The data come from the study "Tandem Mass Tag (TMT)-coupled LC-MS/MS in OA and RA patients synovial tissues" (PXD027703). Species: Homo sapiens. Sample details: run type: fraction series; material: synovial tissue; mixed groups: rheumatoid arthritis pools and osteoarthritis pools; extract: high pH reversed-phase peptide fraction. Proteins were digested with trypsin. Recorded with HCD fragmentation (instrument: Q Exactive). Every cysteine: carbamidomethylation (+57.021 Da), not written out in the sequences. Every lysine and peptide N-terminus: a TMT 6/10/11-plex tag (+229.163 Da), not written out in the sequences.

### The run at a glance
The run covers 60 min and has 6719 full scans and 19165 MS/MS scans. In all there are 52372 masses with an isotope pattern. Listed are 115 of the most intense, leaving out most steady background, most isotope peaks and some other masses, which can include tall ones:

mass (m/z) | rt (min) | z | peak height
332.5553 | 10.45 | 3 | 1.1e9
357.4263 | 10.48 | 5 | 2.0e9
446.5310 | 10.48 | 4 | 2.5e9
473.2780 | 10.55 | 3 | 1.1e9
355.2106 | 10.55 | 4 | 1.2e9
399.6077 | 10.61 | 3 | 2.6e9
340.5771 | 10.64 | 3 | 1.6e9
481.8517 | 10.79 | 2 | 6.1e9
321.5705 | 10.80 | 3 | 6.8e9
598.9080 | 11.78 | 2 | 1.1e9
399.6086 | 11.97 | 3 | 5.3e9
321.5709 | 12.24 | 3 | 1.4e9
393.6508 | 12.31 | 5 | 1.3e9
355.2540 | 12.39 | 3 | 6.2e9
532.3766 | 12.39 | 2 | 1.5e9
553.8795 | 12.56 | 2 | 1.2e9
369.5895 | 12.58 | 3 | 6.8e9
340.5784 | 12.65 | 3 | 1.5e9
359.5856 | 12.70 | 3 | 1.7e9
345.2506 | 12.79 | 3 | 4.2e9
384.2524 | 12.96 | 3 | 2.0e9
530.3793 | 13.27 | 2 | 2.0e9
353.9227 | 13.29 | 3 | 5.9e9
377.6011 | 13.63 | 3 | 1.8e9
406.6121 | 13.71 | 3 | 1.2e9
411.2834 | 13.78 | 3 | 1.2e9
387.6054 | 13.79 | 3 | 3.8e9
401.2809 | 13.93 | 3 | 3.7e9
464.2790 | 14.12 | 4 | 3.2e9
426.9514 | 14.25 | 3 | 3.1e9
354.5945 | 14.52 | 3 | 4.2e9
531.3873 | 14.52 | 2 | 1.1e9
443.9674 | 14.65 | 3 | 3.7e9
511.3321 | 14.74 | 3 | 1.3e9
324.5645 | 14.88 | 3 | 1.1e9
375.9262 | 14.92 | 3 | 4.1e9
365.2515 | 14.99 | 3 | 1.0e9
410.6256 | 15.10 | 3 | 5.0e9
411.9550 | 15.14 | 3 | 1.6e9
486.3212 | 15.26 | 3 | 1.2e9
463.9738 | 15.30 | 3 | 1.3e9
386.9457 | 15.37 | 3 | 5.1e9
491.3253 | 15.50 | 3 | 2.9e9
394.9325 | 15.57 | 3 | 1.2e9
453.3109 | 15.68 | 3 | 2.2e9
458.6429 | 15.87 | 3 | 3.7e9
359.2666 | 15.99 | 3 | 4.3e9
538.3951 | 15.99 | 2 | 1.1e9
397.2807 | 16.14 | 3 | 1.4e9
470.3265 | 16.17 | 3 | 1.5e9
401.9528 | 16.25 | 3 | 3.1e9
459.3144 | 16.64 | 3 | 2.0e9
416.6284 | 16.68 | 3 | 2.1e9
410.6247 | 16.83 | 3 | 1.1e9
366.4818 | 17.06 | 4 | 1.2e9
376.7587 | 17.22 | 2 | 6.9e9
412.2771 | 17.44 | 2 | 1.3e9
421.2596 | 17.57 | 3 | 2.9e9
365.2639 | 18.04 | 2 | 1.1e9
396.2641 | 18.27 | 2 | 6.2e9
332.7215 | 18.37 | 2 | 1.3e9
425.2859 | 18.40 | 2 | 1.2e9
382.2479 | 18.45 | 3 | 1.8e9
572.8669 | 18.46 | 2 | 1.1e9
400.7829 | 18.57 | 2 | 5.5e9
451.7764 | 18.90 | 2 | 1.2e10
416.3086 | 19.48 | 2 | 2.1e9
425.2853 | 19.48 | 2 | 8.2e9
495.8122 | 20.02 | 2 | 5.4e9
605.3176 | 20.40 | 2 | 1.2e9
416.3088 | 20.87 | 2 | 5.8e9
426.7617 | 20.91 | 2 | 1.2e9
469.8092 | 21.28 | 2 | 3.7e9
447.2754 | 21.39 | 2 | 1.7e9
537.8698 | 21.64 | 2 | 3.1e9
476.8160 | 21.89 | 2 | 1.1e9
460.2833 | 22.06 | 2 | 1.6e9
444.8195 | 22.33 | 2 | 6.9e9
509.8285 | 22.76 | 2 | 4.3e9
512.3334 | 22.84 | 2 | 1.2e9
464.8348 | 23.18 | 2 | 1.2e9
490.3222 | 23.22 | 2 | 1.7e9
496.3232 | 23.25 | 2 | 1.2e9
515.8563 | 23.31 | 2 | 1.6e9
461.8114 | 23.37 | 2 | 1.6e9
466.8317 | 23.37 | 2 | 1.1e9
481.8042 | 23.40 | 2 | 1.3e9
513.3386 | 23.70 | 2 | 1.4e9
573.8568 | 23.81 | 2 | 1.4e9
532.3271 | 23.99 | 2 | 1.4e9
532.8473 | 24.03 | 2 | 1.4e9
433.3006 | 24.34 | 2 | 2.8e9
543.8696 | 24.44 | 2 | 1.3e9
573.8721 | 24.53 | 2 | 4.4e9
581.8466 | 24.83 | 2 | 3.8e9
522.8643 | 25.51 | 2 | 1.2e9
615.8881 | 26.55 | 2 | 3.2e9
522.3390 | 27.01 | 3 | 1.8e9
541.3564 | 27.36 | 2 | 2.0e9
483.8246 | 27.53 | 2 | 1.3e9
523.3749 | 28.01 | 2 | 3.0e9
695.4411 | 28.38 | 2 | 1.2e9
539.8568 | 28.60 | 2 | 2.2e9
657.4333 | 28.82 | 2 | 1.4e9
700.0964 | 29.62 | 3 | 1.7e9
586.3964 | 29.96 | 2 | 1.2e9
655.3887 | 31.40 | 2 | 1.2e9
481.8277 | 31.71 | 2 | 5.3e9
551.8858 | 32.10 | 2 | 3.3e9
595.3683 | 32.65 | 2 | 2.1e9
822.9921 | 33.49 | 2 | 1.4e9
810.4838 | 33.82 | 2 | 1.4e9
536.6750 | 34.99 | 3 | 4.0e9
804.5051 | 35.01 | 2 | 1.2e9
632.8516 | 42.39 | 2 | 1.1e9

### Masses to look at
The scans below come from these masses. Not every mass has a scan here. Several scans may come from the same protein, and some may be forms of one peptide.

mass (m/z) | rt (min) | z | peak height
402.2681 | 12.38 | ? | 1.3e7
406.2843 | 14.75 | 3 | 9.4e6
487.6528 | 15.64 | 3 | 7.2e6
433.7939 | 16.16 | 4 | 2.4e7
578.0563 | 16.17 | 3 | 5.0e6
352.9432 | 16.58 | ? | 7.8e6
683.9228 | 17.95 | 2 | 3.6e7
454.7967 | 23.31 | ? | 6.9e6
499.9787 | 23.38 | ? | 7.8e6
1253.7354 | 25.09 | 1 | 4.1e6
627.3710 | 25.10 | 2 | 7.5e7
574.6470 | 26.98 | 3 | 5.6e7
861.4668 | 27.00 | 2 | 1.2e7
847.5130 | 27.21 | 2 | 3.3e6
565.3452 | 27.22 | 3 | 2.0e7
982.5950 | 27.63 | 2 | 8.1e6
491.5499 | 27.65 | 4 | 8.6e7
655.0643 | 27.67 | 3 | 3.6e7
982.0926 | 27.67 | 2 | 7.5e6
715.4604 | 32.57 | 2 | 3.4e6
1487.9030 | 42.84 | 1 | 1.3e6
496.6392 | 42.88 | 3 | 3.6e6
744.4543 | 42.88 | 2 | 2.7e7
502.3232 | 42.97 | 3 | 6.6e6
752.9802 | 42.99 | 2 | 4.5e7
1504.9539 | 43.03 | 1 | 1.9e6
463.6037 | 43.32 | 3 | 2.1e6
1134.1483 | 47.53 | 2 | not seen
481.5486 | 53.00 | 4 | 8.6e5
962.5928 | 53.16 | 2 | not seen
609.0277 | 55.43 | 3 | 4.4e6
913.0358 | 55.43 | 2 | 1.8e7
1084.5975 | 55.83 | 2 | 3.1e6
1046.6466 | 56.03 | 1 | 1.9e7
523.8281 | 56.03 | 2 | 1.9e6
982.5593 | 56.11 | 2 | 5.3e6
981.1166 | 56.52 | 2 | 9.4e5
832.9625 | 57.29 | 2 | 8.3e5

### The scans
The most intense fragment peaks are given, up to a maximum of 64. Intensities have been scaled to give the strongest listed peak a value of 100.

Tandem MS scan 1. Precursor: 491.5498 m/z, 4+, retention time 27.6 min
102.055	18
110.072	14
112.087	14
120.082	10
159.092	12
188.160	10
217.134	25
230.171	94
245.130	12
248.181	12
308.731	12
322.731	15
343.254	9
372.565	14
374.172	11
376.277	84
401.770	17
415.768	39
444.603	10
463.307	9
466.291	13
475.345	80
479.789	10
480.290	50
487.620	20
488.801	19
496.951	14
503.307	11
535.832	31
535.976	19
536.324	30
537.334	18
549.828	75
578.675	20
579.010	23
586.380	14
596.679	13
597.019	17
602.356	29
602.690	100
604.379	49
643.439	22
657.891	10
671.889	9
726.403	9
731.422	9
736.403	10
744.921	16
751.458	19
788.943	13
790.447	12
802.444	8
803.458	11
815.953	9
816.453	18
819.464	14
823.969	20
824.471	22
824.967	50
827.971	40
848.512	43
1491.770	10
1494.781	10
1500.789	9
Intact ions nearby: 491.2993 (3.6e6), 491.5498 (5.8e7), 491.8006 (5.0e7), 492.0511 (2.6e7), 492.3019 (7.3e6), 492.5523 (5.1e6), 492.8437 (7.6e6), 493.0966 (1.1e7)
Interpretation: GKWERPFEVK [99%]
From: Alpha-1-antitrypsin (SERPINA1, P01009)
Fragment ions:
- 230.17: intact tag
- 376.28: y1
- 475.35: y2
- 549.83: b5-NH3++
- 480.29: b4++
- 604.38: y3
- 848.51: y5
- 415.77: b3++
- 751.46: y4
- 102.06: imm E
- 744.92: b8++
- 322.73: b2++
- 496.95: b8+++
- 372.57: b5+++
- 586.38: y3-H2O
- 112.09: imm R-NH3
- 159.09: imm W
- 374.17: PFE internal
- 736.40: b8-NH3++
- 120.08: imm F
- 671.89: b7-NH3++

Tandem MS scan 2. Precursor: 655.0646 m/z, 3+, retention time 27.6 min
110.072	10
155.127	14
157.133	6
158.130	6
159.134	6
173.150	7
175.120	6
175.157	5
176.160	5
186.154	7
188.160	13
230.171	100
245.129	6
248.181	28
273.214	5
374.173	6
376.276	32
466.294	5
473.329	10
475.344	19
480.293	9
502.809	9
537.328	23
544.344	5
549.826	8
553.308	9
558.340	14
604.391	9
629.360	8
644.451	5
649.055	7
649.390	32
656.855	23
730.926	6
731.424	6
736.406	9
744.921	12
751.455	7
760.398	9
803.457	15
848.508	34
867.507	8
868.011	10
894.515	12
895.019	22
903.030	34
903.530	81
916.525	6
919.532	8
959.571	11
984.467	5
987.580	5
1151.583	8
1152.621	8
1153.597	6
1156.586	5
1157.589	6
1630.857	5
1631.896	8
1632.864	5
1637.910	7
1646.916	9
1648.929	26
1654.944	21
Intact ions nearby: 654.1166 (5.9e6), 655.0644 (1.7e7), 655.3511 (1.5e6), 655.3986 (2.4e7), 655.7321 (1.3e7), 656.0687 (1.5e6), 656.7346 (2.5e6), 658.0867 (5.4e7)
Same neutral mass as scan 1, in a different charge state and at about the same time. The peaks in common include that scan's b4++, b8++, y1, y2, y3, y4 and y5.
Interpretation: GKWERPFEVK [99%]
From: Alpha-1-antitrypsin (SERPINA1, P01009)
Fragment ions:
- 230.17: intact tag
- 848.51: y5
- 649.39: precursor-NH3+++
- 376.28: y1
- 475.34: y2
- 558.34: b5++
- 744.92: b8++
- 959.57: b4
- 502.81: y6++
- 736.41: b8-NH3++
- 604.39: y3
- 480.29: b4++
- 549.83: b5-NH3++
- 751.46: y4
- 649.06: precursor-H2O+++
- 374.17: PFE internal
- 644.45: b2
- 987.58: y6-NH3

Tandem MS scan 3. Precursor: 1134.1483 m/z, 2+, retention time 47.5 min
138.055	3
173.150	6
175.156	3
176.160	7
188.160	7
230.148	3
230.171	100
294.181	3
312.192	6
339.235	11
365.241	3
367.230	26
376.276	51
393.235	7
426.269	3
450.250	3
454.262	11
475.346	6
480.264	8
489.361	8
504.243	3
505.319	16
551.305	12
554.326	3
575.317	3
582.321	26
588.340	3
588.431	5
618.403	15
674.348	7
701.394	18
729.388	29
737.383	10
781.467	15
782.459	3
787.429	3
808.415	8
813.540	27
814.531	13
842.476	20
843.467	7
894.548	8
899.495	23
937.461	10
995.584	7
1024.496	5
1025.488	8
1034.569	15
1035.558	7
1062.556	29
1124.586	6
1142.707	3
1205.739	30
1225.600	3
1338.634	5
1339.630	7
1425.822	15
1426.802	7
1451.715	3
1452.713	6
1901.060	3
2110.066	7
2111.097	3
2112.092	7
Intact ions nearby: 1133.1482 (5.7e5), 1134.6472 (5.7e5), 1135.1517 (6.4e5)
Interpretation: HSQFIGYPITLYLEK [55%]; alternatively HSQFLGYPITLYLEK [45%]
I/L variants: identical fragment masses.
From: Heat shock protein HSP 90-beta (HSP90AB1, P08238) (or a close relative)
Fragment ions for the leading candidate:
- 230.17: intact tag
- 376.28: y1
- 1205.74: y8
- 729.39: b4
- 1062.56: b7
- 582.32: b3
- 367.23: b1
- 899.50: b6
- 842.48: b5
- 701.39: a4
- 505.32: y2
- 1034.57: a7
- 1425.82: y10
- 618.40: y3
- 781.47: y4
- 454.26: b2
- 339.24: a1
- 894.55: y5
- 312.19: PIT internal
- 426.27: a2
- 588.34: PITLY internal
- 554.33: a3
- 1901.06: y14
- 294.18: PIT-H2O internal
Likely co-fragmented peptide: YSAWAESVTNLPQVIK (2+), giving b2 480.26, y2 489.36, b3 551.31, y3 588.43, b4 737.38, b5 808.42, y5 813.54, b6 937.46, b7 1024.50

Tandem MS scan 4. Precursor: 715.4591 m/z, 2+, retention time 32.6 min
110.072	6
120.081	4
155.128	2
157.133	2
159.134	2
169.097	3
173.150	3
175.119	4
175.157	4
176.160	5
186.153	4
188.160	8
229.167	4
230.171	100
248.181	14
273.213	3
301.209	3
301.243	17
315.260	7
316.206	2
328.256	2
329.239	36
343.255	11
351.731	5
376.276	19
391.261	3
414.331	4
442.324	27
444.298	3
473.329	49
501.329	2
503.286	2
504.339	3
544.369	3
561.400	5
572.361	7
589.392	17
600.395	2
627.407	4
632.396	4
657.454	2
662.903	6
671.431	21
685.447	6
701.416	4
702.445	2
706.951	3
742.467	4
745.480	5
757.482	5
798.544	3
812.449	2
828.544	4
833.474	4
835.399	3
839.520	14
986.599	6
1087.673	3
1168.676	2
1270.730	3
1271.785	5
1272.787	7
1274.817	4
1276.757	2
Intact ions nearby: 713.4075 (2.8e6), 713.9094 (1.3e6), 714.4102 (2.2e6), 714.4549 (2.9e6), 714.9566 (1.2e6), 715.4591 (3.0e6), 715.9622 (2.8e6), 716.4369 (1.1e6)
Interpretation: LTQIIQQK [90%]
From: Thyroid receptor-interacting protein 11 (TRIP11, Q15643)
Fragment ions:
- 230.17: intact tag
- 376.28: y1
- 343.26: b1
- 315.26: a1
- 572.36: b3
- 685.45: b4
- 745.48: y4
- 632.40: y3
- 504.34: y2
- 706.95: precursor-NH3++
- 1087.67: y7
- 544.37: a3
- 444.30: b2
- 657.45: a4
Likely co-fragmented peptide: VIFPAPTPK (2+), giving b2 442.32, y2 473.33, b3 589.39, y4 671.43, y5 742.47, b5 757.48, y6 839.52

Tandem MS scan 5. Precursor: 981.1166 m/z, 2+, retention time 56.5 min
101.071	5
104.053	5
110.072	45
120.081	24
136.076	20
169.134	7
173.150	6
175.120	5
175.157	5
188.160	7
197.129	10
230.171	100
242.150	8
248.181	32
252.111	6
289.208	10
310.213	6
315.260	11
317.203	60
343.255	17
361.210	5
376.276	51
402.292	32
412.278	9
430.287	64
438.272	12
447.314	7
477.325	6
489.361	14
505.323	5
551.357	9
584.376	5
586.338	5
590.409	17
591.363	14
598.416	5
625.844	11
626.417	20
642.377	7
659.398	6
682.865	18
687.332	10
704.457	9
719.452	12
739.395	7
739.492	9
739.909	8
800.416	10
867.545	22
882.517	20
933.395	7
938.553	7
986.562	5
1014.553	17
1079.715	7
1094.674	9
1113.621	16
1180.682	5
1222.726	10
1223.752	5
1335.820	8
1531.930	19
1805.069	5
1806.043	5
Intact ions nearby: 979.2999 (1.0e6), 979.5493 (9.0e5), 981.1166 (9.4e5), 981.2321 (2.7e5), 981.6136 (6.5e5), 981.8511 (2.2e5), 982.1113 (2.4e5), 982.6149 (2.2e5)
Interpretation: SIPVIQIVYETLK [90%]
From: ATP-dependent RNA helicase DDX1 (DDX1, Q92499)
Fragment ions:
- 230.17: intact tag
- 430.29: b2
- 317.20: b1
- 376.28: y1
- 402.29: a2
- 867.55: b6
- 136.08: imm Y
- 882.52: y5
- 1531.93: y11
- 590.41: y3
- 489.36: y2
- 438.27: PVIQ internal
- 719.45: y4
- 289.21: a1
- 1222.73: y8
- 197.13: PV internal
- 739.49: b5
- 551.36: PVIQI internal
- 412.28: b2-H2O
- 1094.67: y7
- 1335.82: y9
- 242.15: IQ internal
- 1079.72: b8
- 169.13: PV-CO internal
- 310.21: IPV internal
- 659.40: y9-H2O++
- 101.07: imm Q

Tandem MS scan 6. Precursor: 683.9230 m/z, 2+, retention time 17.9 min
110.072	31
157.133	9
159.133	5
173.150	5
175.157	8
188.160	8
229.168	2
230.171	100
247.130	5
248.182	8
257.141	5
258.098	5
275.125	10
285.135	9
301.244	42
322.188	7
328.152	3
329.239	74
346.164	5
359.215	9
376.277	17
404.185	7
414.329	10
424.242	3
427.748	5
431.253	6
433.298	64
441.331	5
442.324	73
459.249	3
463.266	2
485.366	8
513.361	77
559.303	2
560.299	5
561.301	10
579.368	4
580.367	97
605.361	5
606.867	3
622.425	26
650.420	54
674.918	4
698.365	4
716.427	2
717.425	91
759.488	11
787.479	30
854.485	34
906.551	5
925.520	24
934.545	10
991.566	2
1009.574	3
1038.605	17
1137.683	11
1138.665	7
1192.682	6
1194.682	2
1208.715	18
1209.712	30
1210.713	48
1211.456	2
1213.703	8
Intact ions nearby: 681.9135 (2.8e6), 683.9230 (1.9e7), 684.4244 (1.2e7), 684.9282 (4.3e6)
Interpretation: no confident match

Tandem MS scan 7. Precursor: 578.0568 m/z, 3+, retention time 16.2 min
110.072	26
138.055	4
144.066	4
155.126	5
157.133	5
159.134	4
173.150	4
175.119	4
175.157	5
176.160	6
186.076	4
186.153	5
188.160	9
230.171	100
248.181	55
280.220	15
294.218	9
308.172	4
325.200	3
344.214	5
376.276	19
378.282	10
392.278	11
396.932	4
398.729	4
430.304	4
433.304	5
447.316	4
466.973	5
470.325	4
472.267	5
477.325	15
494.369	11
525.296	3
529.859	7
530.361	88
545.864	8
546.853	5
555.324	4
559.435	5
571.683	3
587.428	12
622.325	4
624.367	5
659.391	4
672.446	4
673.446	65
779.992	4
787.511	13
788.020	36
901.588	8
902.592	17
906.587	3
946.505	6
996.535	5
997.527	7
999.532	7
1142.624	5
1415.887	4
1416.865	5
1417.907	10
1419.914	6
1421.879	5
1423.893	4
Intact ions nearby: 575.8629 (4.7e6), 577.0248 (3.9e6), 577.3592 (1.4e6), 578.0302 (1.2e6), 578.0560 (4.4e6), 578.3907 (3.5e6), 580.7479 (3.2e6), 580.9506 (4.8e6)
Interpretation: KKDPVTK [90%]
From: Oxysterol-binding protein 1 (OSBP, P22059)
Fragment ions:
- 230.17: intact tag
- 530.36: b3++
- 673.45: y4
- 376.28: y1
- 477.33: y2
- 587.43: b1
- 294.22: b1++
- 559.44: a1

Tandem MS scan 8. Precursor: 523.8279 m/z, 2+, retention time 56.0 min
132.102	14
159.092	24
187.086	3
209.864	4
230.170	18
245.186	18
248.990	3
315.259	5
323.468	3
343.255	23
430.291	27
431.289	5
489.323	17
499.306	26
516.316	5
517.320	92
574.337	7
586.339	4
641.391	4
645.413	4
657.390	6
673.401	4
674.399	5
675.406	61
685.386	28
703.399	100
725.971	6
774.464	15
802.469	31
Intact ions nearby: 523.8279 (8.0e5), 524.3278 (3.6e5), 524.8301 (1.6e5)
Interpretation: LSSWVLL [99%]
From: Alpha-1-antitrypsin (SERPINA1, P01009)
Fragment ions:
- 703.40: b4
- 517.32: b3
- 675.41: a4
- 802.47: b5
- 685.39: b4-H2O
- 430.29: b2
- 499.31: b3-H2O
- 159.09: imm W
- 343.26: b1
- 230.17: intact tag
- 245.19: y2
- 489.32: a3
- 132.10: y1
- 315.26: a1

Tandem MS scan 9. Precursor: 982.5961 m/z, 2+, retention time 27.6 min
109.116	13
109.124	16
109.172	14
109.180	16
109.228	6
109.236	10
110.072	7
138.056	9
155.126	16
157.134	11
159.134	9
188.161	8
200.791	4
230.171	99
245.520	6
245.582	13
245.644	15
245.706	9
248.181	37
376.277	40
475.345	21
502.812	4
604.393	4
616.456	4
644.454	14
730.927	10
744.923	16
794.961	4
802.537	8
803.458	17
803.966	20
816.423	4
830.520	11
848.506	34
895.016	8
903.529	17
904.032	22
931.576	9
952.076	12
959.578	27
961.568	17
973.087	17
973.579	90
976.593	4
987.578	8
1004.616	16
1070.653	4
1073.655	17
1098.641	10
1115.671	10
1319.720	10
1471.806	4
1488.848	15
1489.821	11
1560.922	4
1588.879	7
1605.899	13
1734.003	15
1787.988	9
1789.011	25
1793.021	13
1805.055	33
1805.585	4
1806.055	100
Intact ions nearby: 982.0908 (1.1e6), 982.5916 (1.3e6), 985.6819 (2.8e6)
Interpretation: GKWERPFEVK picked at isotope +1 [99%]
From: Alpha-1-antitrypsin (SERPINA1, P01009)
Fragment ions:
- 230.17: intact tag
- 973.58: precursor-NH3++
- 376.28: y1
- 848.51: y5
- 959.58: b4
- 475.35: y2
- 973.09: precursor-H2O++
- 1004.62: y6
- 744.92: b8++
- 1488.85: b8
- 644.45: b2
- 830.52: b3
- 1115.67: b5
- 1098.64: b5-NH3
- 1319.72: y8
- 931.58: a4
- 802.54: a3
- 987.58: y6-NH3
- 502.81: y6++
- 1471.81: b8-NH3
- 604.39: y3
- 616.46: a2

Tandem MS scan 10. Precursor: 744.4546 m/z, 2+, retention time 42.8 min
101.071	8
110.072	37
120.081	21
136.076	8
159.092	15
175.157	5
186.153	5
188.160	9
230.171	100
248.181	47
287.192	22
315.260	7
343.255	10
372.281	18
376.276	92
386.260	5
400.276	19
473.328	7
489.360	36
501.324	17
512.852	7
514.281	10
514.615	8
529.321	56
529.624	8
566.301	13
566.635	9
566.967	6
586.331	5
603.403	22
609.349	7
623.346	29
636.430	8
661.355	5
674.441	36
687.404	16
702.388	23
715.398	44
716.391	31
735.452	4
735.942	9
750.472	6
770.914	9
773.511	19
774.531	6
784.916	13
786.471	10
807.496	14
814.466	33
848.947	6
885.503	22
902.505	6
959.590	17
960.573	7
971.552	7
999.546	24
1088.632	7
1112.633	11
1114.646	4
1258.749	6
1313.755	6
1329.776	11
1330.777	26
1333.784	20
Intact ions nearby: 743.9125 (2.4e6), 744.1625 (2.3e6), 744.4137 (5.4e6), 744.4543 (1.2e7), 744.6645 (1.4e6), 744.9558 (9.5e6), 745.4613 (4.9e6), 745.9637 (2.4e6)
Interpretation: GLEWVANIK [99%]
From: Immunoglobulin heavy variable 3-7 (IGHV3-7, P01780)
Fragment ions:
- 230.17: intact tag
- 376.28: y1
- 529.32: b3
- 715.40: b4
- 674.44: y4
- 489.36: y2
- 814.47: b5
- 999.55: b7
- 885.50: b6
- 603.40: y3
- 287.19: b1
- 400.28: b2
- 773.51: y5
- 372.28: a2
- 501.32: a3
- 959.59: y6
- 687.40: a4
- 159.09: imm W
- 1112.63: b8
- 786.47: a5
- 735.94: precursor-NH3++
- 1088.63: y7
- 971.55: a7
- 735.45: precursor-H2O++

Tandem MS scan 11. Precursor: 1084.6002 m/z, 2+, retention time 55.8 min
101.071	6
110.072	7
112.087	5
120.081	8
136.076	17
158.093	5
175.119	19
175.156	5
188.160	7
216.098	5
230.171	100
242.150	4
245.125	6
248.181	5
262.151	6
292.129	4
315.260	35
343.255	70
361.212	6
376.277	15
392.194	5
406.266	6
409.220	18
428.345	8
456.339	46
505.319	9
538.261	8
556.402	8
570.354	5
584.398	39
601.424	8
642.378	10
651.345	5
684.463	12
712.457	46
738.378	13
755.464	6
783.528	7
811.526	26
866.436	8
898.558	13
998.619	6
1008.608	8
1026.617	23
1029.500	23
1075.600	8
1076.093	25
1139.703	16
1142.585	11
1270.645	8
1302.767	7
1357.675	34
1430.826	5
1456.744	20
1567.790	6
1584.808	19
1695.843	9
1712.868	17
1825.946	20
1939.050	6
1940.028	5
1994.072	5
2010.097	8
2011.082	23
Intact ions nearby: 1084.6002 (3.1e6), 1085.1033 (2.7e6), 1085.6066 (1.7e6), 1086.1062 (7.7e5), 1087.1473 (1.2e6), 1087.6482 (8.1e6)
Interpretation: LLQQVSQIYQSIEFSR [99%]
From: Eukaryotic translation initiation factor 3 subunit A (EIF3A, Q14152)
Fragment ions:
- 230.17: intact tag
- 343.26: b1
- 712.46: b4
- 456.34: b2
- 584.40: b3
- 315.26: a1
- 1357.68: y11
- 811.53: b5
- 1076.09: precursor-NH3++
- 1026.62: b7
- 1029.50: y8
- 1456.74: y12
- 1825.95: y15
- 1584.81: y13
- 175.12: y1
- 409.22: y3
- 1712.87: y14
- 136.08: imm Y
- 1139.70: b8
- 738.38: y6
- 898.56: b6
- 684.46: a4
- 1142.59: y9
- 1695.84: y14-NH3
- 1270.65: y10
- 120.08: imm F
- 1075.60: precursor-H2O++
- 538.26: y4
- 866.44: y7
- 428.35: a2
- 1008.61: b7-H2O
- 556.40: a3
- 1302.77: b9
- 783.53: a5
- 1567.79: y13-NH3
- 262.15: y2
- 245.13: y2-NH3
- 998.62: a7
- 101.07: imm Q
- 158.09: y1-NH3
- 651.35: y5
- 1994.07: b15
- 1430.83: b10
- 216.10: SQ internal
- 112.09: imm R-NH3
- 392.19: y3-NH3
- 242.15: LQ internal
- 292.13: YQ internal

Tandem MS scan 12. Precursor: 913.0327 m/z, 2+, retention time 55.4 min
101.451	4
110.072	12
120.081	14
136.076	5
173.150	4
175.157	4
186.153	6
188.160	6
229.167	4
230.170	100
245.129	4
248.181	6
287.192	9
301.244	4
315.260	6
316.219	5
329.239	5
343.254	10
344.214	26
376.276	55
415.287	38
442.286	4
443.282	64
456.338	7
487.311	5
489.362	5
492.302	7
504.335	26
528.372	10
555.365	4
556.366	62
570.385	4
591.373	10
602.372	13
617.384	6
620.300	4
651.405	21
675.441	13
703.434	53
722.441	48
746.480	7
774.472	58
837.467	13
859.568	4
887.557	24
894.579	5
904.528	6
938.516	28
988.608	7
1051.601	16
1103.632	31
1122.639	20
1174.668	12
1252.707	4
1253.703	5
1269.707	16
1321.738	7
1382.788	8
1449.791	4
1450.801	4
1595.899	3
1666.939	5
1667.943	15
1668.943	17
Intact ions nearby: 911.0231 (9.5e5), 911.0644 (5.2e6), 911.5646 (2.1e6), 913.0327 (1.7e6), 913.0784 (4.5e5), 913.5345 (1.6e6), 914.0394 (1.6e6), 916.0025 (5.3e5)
Interpretation: GGVLFAITDAFQK [99%]
From: Collagen alpha-1(XV) chain (COL15A1, P39059)
Fragment ions:
- 230.17: intact tag
- 443.28: b3
- 556.37: b4
- 774.47: b6
- 376.28: y1
- 703.43: b5
- 722.44: y4
- 415.29: a3
- 1103.63: b9
- 938.52: y6
- 504.34: y2
- 344.21: b2
- 887.56: b7
- 651.41: y3
- 1122.64: y8
- 1051.60: y7
- 1269.71: y9
- 120.08: imm F
- 675.44: a5
- 837.47: y5
- 1174.67: b10
- 528.37: a4
- 287.19: b1
- 1382.79: y10
- 746.48: a6
- 988.61: b8
- 1321.74: b11
- 904.53: precursor-NH3++
- 487.31: y2-NH3
- 316.22: a2
- 1450.80: b12 isotope
- 1449.79: b12

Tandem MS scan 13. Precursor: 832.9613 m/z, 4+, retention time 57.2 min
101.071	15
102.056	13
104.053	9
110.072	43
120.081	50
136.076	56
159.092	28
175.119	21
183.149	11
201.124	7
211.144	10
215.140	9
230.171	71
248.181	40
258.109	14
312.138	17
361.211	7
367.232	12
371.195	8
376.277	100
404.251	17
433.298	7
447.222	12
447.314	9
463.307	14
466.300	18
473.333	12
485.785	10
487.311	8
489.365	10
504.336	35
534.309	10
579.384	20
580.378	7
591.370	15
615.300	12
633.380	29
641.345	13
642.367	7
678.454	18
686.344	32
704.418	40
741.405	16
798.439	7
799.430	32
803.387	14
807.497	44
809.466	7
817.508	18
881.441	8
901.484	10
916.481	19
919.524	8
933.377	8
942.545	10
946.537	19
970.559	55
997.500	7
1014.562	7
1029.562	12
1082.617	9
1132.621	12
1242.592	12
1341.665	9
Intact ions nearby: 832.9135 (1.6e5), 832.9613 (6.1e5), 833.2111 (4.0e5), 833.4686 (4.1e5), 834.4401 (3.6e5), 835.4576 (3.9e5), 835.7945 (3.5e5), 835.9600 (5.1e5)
Interpretation: HVLVEYPMTLSLAAAQELWELAEQK picked at isotope +1 [98%]
From: Biliverdin reductase A (BLVRA, P53004)
Fragment ions:
- 376.28: y1
- 230.17: intact tag
- 136.08: imm Y
- 970.56: b6
- 807.50: b5
- 110.07: imm H
- 704.42: y4
- 504.34: y2
- 633.38: y3
- 159.09: imm W
- 579.38: b3
- 946.54: y6
- 466.30: b2
- 817.51: y5
- 678.45: b4
- 404.25: b5++
- 741.41: b11-H2O++
- 101.07: imm Q
- 258.11: QE internal
- 641.35: b9-H2O++
- 102.06: imm E
- 1132.62: y7
- 367.23: b1
- 485.79: b6++
- 534.31: b7++
- 104.05: imm M
- 215.14: TL internal
- 371.20: QEL internal
- 487.31: y2-NH3
- 201.12: LS internal

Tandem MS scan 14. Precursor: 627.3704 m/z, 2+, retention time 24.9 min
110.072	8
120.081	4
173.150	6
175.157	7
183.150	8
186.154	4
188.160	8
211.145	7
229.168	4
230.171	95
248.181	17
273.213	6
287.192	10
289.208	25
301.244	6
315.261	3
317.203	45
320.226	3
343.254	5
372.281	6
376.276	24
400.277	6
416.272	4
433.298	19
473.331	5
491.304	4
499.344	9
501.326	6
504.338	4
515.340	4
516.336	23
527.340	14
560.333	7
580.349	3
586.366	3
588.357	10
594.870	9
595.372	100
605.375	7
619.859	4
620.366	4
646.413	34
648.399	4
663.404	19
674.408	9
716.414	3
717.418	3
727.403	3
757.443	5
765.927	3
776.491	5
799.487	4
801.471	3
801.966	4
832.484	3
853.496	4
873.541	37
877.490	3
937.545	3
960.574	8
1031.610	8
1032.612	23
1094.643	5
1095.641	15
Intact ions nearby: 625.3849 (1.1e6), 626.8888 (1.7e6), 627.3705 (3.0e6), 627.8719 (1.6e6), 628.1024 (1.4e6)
Interpretation: SPLFM[+15.9949]GK [99%]
From: Alpha-1-antitrypsin (SERPINA1, P01009)
Fragment ions:
- 595.37: precursor-CH4SO++
- 230.17: intact tag
- 317.20: b1
- 873.54: y6-CH4SO
- 646.41: a4
- 289.21: a1
- 376.28: y1
- 516.34: y3-CH4SO
- 663.40: y4-CH4SO
- 433.30: y2
- 527.34: b3
- 674.41: b4
- 499.34: a3
- 757.44: b5-CH4SO
- 776.49: y5-CH4SO
- 416.27: y2-NH3
- 120.08: imm F
- 727.40: y4
- 937.55: y6

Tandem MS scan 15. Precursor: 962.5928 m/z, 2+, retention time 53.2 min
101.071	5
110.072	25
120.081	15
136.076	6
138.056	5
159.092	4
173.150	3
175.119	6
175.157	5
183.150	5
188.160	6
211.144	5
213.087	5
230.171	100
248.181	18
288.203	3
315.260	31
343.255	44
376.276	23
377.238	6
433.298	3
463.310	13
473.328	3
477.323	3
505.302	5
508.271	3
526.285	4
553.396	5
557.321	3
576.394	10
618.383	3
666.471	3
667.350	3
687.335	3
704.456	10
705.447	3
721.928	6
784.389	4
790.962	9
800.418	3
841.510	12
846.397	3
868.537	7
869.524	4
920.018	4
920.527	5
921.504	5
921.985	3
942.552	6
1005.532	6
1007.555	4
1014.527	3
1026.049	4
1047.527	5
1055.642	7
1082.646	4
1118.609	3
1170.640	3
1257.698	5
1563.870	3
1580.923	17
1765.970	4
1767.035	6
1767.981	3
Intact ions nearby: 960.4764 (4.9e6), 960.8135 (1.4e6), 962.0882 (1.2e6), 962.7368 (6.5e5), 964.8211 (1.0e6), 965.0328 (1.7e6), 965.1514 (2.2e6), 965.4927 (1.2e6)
Interpretation: IPLLSDLTHQISK picked at isotope +1 [99%]
From: Peroxiredoxin-4 (PRDX4, Q13162)
Fragment ions:
- 230.17: intact tag
- 343.26: b1
- 315.26: a1
- 110.07: imm H
- 376.28: y1
- 1580.92: y12
- 463.31: y2
- 841.51: y5
- 576.39: y3
- 704.46: y4
- 790.96: y12++
- 1055.64: y7
- 868.54: b6
- 721.93: b11-H2O++
- 942.55: y6
- 1257.70: y9
- 211.14: PL internal
- 183.15: PL-CO internal
- 101.07: imm Q
- 553.40: b3
- 526.29: PLLSD internal
- 666.47: b4
- 1563.87: y12-NH3

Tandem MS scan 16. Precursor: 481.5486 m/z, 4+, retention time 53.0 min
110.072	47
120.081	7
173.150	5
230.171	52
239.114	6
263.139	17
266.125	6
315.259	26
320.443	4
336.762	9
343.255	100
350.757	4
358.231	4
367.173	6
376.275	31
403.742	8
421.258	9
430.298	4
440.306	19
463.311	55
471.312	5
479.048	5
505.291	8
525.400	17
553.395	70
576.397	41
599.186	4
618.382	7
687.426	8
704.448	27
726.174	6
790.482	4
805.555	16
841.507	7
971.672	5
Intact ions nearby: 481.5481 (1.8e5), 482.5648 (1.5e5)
Interpretation: IPLLSDLTHQISK [99%]
From: Peroxiredoxin-4 (PRDX4, Q13162)
Fragment ions:
- 343.26: b1
- 553.40: b3
- 463.31: y2
- 230.17: intact tag
- 110.07: imm H
- 576.40: y3
- 376.28: y1
- 704.45: y4
- 315.26: a1
- 440.31: b2
- 525.40: a3
- 421.26: y5++
- 687.43: y4-NH3
- 841.51: y5
- 266.13: HQ internal
- 239.11: TH internal
- 367.17: THQ internal

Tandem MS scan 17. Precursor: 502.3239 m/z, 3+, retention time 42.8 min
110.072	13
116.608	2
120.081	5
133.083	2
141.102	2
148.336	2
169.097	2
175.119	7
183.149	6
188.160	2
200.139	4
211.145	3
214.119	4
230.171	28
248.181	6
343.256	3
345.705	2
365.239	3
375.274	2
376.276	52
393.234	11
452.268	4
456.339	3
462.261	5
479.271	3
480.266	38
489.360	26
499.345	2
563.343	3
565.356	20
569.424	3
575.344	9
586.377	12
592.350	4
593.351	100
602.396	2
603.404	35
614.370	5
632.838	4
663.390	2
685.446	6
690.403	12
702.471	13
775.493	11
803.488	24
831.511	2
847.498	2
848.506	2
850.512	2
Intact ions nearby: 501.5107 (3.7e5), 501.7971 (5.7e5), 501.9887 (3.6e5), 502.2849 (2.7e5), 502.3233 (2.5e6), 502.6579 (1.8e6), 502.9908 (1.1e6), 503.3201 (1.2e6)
Interpretation: YSLPIVNLK [99%]
From: Collagen alpha-1(XV) chain (COL15A1, P39059)
Fragment ions:
- 593.35: b3
- 376.28: y1
- 480.27: b2
- 603.40: y3
- 230.17: intact tag
- 489.36: y2
- 803.49: b5
- 565.36: a3
- 702.47: y4
- 690.40: b4
- 586.38: y3-NH3
- 775.49: a5
- 393.23: b1
- 575.34: b3-H2O
- 685.45: y4-NH3
- 183.15: LP-CO internal
- 214.12: VN internal
- 452.27: a2
- 365.24: a1
- 211.15: LP internal

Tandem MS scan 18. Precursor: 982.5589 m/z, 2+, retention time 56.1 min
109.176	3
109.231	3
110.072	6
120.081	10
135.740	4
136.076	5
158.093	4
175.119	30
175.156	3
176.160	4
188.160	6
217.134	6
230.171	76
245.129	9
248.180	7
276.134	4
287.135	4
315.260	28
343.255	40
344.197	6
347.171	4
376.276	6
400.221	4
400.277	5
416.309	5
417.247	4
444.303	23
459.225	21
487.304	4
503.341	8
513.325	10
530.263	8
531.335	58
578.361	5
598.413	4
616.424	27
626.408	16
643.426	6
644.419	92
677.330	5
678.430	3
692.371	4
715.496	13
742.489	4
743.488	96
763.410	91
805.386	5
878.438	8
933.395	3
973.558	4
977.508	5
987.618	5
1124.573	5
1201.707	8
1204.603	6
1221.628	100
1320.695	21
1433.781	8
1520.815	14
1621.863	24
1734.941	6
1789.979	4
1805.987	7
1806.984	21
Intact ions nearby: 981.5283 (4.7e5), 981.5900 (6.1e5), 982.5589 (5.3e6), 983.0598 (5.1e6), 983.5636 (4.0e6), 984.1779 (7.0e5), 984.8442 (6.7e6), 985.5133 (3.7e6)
Interpretation: LTSLVPFVDAFQLER [99%]
From: Eukaryotic translation initiation factor 3 subunit A (EIF3A, Q14152)
Fragment ions:
- 1221.63: y10
- 743.49: b5
- 644.42: b4
- 763.41: y6
- 230.17: intact tag
- 531.34: b3
- 343.26: b1
- 175.12: y1
- 315.26: a1
- 616.42: a4
- 1621.86: y14
- 444.30: b2
- 459.23: PFVD internal
- 1320.70: y11
- 626.41: b4-H2O
- 1520.82: y13
- 715.50: a5
- 513.33: b3-H2O
- 120.08: imm F
- 245.13: PF internal
- 878.44: y7
- 503.34: a3
- 1433.78: y12
- 1201.71: b9
- 530.26: PFVDA internal
- 217.13: PF-CO internal
- 344.20: VPF internal
- 1204.60: y10-NH3
- 1124.57: y9
- 987.62: b7
- 677.33: PFVDAF internal
- 977.51: y8
- 416.31: a2
- 347.17: AFQ internal
- 276.13: FQ internal
- 158.09: y1-NH3
- 400.22: y3-NH3
- 973.56: precursor-H2O++
- 417.25: y3
- 692.37: y5
- 287.14: y2-NH3

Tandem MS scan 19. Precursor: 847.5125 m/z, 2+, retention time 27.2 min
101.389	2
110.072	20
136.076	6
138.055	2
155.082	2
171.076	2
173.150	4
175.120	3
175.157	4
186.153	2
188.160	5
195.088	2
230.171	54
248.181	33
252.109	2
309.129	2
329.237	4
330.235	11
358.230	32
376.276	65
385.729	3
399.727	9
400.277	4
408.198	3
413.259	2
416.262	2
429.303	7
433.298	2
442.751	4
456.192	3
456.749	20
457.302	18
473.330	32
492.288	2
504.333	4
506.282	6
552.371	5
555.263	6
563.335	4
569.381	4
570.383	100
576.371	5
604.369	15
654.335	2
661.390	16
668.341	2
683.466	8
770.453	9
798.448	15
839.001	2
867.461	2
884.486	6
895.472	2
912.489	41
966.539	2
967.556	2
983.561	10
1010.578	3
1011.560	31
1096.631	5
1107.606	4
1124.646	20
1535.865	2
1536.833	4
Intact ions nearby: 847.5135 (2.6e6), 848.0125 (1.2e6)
Interpretation: QVFGHNVIPPK [99%]
From: Plasma membrane calcium-transporting ATPase 4 (ATP2B4, P23634)
Fragment ions:
- 570.38: y3
- 376.28: y1
- 230.17: intact tag
- 912.49: b6
- 473.33: y2
- 358.23: b1
- 1011.56: b7
- 110.07: imm H
- 1124.65: b8
- 456.75: b6++
- 457.30: b2
- 661.39: b4
- 798.45: b5
- 604.37: b3
- 330.24: a1
- 983.56: a7
- 770.45: a5
- 399.73: b5++
- 683.47: y4
- 429.30: a2
- 506.28: b7++
- 576.37: a3
- 552.37: y3-H2O
- 408.20: GHNV internal
- 195.09: GH internal
- 252.11: HN internal
- 895.47: b6-NH3
- 839.00: precursor-NH3++
- 309.13: GHN internal

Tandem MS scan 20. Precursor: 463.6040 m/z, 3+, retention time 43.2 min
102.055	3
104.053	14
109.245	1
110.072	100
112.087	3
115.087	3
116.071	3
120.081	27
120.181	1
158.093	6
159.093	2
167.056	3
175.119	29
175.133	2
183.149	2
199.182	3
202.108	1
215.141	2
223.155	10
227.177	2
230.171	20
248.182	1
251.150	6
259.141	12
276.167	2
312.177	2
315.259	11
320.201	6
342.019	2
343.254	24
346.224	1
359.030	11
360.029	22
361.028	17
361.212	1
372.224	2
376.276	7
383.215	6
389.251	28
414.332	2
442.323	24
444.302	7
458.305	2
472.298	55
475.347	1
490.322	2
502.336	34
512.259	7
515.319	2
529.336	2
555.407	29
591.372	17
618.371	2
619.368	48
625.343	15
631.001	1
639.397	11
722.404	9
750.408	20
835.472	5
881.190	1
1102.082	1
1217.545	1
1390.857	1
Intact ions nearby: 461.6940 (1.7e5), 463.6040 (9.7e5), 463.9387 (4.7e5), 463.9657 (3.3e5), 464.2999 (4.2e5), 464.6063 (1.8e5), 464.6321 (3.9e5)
Interpretation: LEFMHILTR [99%]
From: Caspase-3 (CASP3, P42574)
Fragment ions:
- 110.07: imm H
- 472.30: b2
- 619.37: b3
- 502.34: y4
- 175.12: y1
- 389.25: y3
- 120.08: imm F
- 343.25: b1
- 750.41: b4
- 230.17: intact tag
- 591.37: a3
- 104.05: imm M
- 259.14: y2-NH3
- 639.40: y5
- 315.26: a1
- 223.16: HI-CO internal
- 444.30: a2
- 251.15: HI internal
- 158.09: y1-NH3
- 320.20: y5++
- 112.09: imm R-NH3
- 199.18: IL-CO internal
- 102.06: imm E
- 276.17: y2
- 372.22: y3-NH3
- 215.14: LT internal
- 227.18: IL internal

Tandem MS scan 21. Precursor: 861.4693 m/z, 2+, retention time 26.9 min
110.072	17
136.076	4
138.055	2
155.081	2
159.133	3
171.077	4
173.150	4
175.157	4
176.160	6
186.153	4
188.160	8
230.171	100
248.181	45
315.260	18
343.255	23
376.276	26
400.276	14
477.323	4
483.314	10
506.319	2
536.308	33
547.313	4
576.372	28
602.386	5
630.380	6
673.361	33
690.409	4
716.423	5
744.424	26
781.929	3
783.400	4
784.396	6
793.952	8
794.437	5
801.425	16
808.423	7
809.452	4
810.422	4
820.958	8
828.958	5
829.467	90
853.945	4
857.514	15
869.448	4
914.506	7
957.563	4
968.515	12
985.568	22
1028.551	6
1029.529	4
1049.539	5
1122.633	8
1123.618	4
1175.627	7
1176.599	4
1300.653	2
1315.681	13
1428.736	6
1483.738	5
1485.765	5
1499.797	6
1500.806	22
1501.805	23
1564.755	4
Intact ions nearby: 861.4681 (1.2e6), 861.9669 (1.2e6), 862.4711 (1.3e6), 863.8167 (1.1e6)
Interpretation: LGM[+15.9949]FNIQHCK [99%]
From: Alpha-1-antitrypsin (SERPINA1, P01009)
Fragment ions:
- 230.17: intact tag
- 829.47: precursor-CH4SO++
- 536.31: y2
- 673.36: y3
- 376.28: y1
- 744.42: b5-CH4SO
- 343.26: b1
- 985.57: b7-CH4SO
- 315.26: a1
- 110.07: imm H
- 801.43: y4
- 857.51: b6-CH4SO
- 400.28: b2
- 1315.68: y9-CH4SO
- 483.31: b3-CH4SO
- 1122.63: b8-CH4SO
- 1175.63: y7
- 914.51: y5
- 808.42: b5
- 1028.55: y6
- 630.38: b4-CH4SO
- 784.40: y4-NH3
- 547.31: b3

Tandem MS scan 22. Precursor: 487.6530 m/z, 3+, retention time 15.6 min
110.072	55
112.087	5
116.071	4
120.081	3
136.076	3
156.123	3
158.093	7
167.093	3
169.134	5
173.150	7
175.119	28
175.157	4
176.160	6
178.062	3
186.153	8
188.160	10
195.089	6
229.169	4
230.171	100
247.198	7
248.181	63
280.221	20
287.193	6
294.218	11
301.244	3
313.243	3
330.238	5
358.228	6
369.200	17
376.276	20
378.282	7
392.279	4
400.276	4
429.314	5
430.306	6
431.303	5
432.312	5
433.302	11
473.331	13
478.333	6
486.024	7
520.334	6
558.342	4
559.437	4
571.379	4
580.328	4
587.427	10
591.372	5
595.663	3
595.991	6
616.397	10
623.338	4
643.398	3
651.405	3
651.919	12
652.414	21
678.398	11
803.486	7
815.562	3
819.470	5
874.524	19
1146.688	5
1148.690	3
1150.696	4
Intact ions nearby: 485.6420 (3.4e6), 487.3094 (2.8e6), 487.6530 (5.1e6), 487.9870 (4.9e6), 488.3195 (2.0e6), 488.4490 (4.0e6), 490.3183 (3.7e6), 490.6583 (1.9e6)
Interpretation: KPVSASGK [99%]
From: Nonsense-mediated mRNA decay factor SMG5 (SMG5, Q9UPR3)
Fragment ions:
- 230.17: intact tag
- 376.28: y1
- 874.52: y7
- 294.22: b1++
- 678.40: y5
- 433.30: y2
- 587.43: b1
- 520.33: y3
- 591.37: y4
- 559.44: a1
- 392.28: b3++

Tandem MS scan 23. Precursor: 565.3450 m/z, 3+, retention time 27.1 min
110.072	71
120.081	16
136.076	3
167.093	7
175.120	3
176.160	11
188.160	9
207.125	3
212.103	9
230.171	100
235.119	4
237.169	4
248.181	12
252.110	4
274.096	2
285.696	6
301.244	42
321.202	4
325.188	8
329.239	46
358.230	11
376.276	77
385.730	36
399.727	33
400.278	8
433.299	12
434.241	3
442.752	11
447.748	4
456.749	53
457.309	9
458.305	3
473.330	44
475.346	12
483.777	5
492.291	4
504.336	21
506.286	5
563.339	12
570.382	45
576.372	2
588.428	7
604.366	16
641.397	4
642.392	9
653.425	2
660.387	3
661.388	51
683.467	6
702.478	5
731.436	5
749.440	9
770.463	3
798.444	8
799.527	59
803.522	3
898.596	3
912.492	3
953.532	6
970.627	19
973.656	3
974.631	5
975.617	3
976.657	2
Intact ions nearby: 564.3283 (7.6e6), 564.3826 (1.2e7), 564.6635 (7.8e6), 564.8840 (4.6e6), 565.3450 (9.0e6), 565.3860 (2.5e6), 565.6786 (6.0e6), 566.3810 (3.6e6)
The same neutral mass as scan 19, in a different charge state and at about the same time. Shared peaks include scan 19's b5++, b6, b6++, b7++, y1, y2, y3 and y4.
Interpretation: QVFGHNVIPPK [99%]
From: Plasma membrane calcium-transporting ATPase 4 (ATP2B4, P23634)
Fragment ions:
- 230.17: intact tag
- 376.28: y1
- 110.07: imm H
- 456.75: b6++
- 661.39: b4
- 570.38: y3
- 473.33: y2
- 399.73: b5++
- 120.08: imm F
- 604.37: b3
- 358.23: b1
- 798.44: b5
- 285.70: y3++
- 683.47: y4
- 506.29: b7++
- 252.11: HN internal
- 447.75: b6-H2O++
- 237.17: y2++
- 912.49: b6
- 660.39: y10-NH3++
- 576.37: a3
Likely co-fragmented peptide: VAYVSFGPHAGK (3+), giving b2 400.28, y2 433.30, y3 504.34, b3 563.34, y4 641.40, b5 749.44, b7 953.53

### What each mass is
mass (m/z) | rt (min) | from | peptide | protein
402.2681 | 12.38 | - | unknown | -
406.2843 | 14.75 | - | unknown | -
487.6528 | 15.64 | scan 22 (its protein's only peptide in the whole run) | KPVSASGK | SMG5 (rests on one peptide)
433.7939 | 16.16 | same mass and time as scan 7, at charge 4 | KKDPVTK | OSBP
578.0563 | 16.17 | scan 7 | KKDPVTK | OSBP
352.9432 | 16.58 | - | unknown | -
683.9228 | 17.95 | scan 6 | unknown | -
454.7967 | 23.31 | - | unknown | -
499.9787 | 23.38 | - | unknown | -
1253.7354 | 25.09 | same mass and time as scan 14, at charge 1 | SPLFM[+15.9949]GK | SERPINA1
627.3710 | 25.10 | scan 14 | SPLFM[+15.9949]GK | SERPINA1
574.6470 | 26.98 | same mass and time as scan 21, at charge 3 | LGM[+15.9949]FNIQHCK | SERPINA1
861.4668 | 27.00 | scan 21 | LGM[+15.9949]FNIQHCK | SERPINA1
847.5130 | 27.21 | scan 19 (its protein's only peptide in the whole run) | QVFGHNVIPPK | ATP2B4 (rests on one peptide)
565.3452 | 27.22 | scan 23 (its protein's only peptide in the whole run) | QVFGHNVIPPK | ATP2B4 (rests on one peptide)
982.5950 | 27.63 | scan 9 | GKWERPFEVK picked at isotope +1 | SERPINA1
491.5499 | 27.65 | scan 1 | GKWERPFEVK | SERPINA1
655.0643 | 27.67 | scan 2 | GKWERPFEVK | SERPINA1
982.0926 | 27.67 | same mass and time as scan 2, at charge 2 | GKWERPFEVK | SERPINA1
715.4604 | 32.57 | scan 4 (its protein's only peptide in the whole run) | LTQIIQQK | TRIP11 (rests on one peptide)
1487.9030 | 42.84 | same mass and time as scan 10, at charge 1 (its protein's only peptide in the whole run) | GLEWVANIK | IGHV3-7 (rests on one peptide)
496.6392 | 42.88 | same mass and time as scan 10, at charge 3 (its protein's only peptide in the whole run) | GLEWVANIK | IGHV3-7 (rests on one peptide)
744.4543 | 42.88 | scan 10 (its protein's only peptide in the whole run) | GLEWVANIK | IGHV3-7 (rests on one peptide)
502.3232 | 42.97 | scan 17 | YSLPIVNLK | COL15A1
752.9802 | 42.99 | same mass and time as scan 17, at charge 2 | YSLPIVNLK | COL15A1
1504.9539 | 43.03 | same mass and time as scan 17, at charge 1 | YSLPIVNLK | COL15A1
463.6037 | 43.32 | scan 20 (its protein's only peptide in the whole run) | LEFMHILTR | CASP3 (rests on one peptide)
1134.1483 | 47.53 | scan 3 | HSQFIGYPITLYLEK (I or L uncertain) | HSP90AB1 (or a close relative)
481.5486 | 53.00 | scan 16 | IPLLSDLTHQISK | PRDX4
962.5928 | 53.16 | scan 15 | IPLLSDLTHQISK picked at isotope +1 | PRDX4
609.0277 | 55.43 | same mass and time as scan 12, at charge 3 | GGVLFAITDAFQK | COL15A1
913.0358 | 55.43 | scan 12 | GGVLFAITDAFQK | COL15A1
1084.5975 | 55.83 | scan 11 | LLQQVSQIYQSIEFSR | EIF3A
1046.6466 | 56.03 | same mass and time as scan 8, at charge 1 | LSSWVLL | SERPINA1
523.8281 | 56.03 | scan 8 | LSSWVLL | SERPINA1
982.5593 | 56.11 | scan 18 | LTSLVPFVDAFQLER | EIF3A
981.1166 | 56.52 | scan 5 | SIPVIQIVYETLK | DDX1
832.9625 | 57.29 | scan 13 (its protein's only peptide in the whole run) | HVLVEYPMTLSLAAAQELWELAEQK picked at isotope +1 | BLVRA (rests on one peptide)

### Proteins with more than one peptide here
- Scans 1, 2, 8, 9, 14 and 21: 4 peptides of Alpha-1-antitrypsin (SERPINA1, P01009). These scans cover residues 216-225, 248-257, 259-265 and 405-411 of its 418 residues.
- Scans 11 and 18: 2 peptides of Eukaryotic translation initiation factor 3 subunit A (EIF3A, Q14152). These scans cover residues 439-469 of its 1382 residues.
- Scans 12 and 17: 2 peptides of Collagen alpha-1(XV) chain (COL15A1, P39059). These scans cover residues 104-116 and 1271-1279 of its 1388 residues.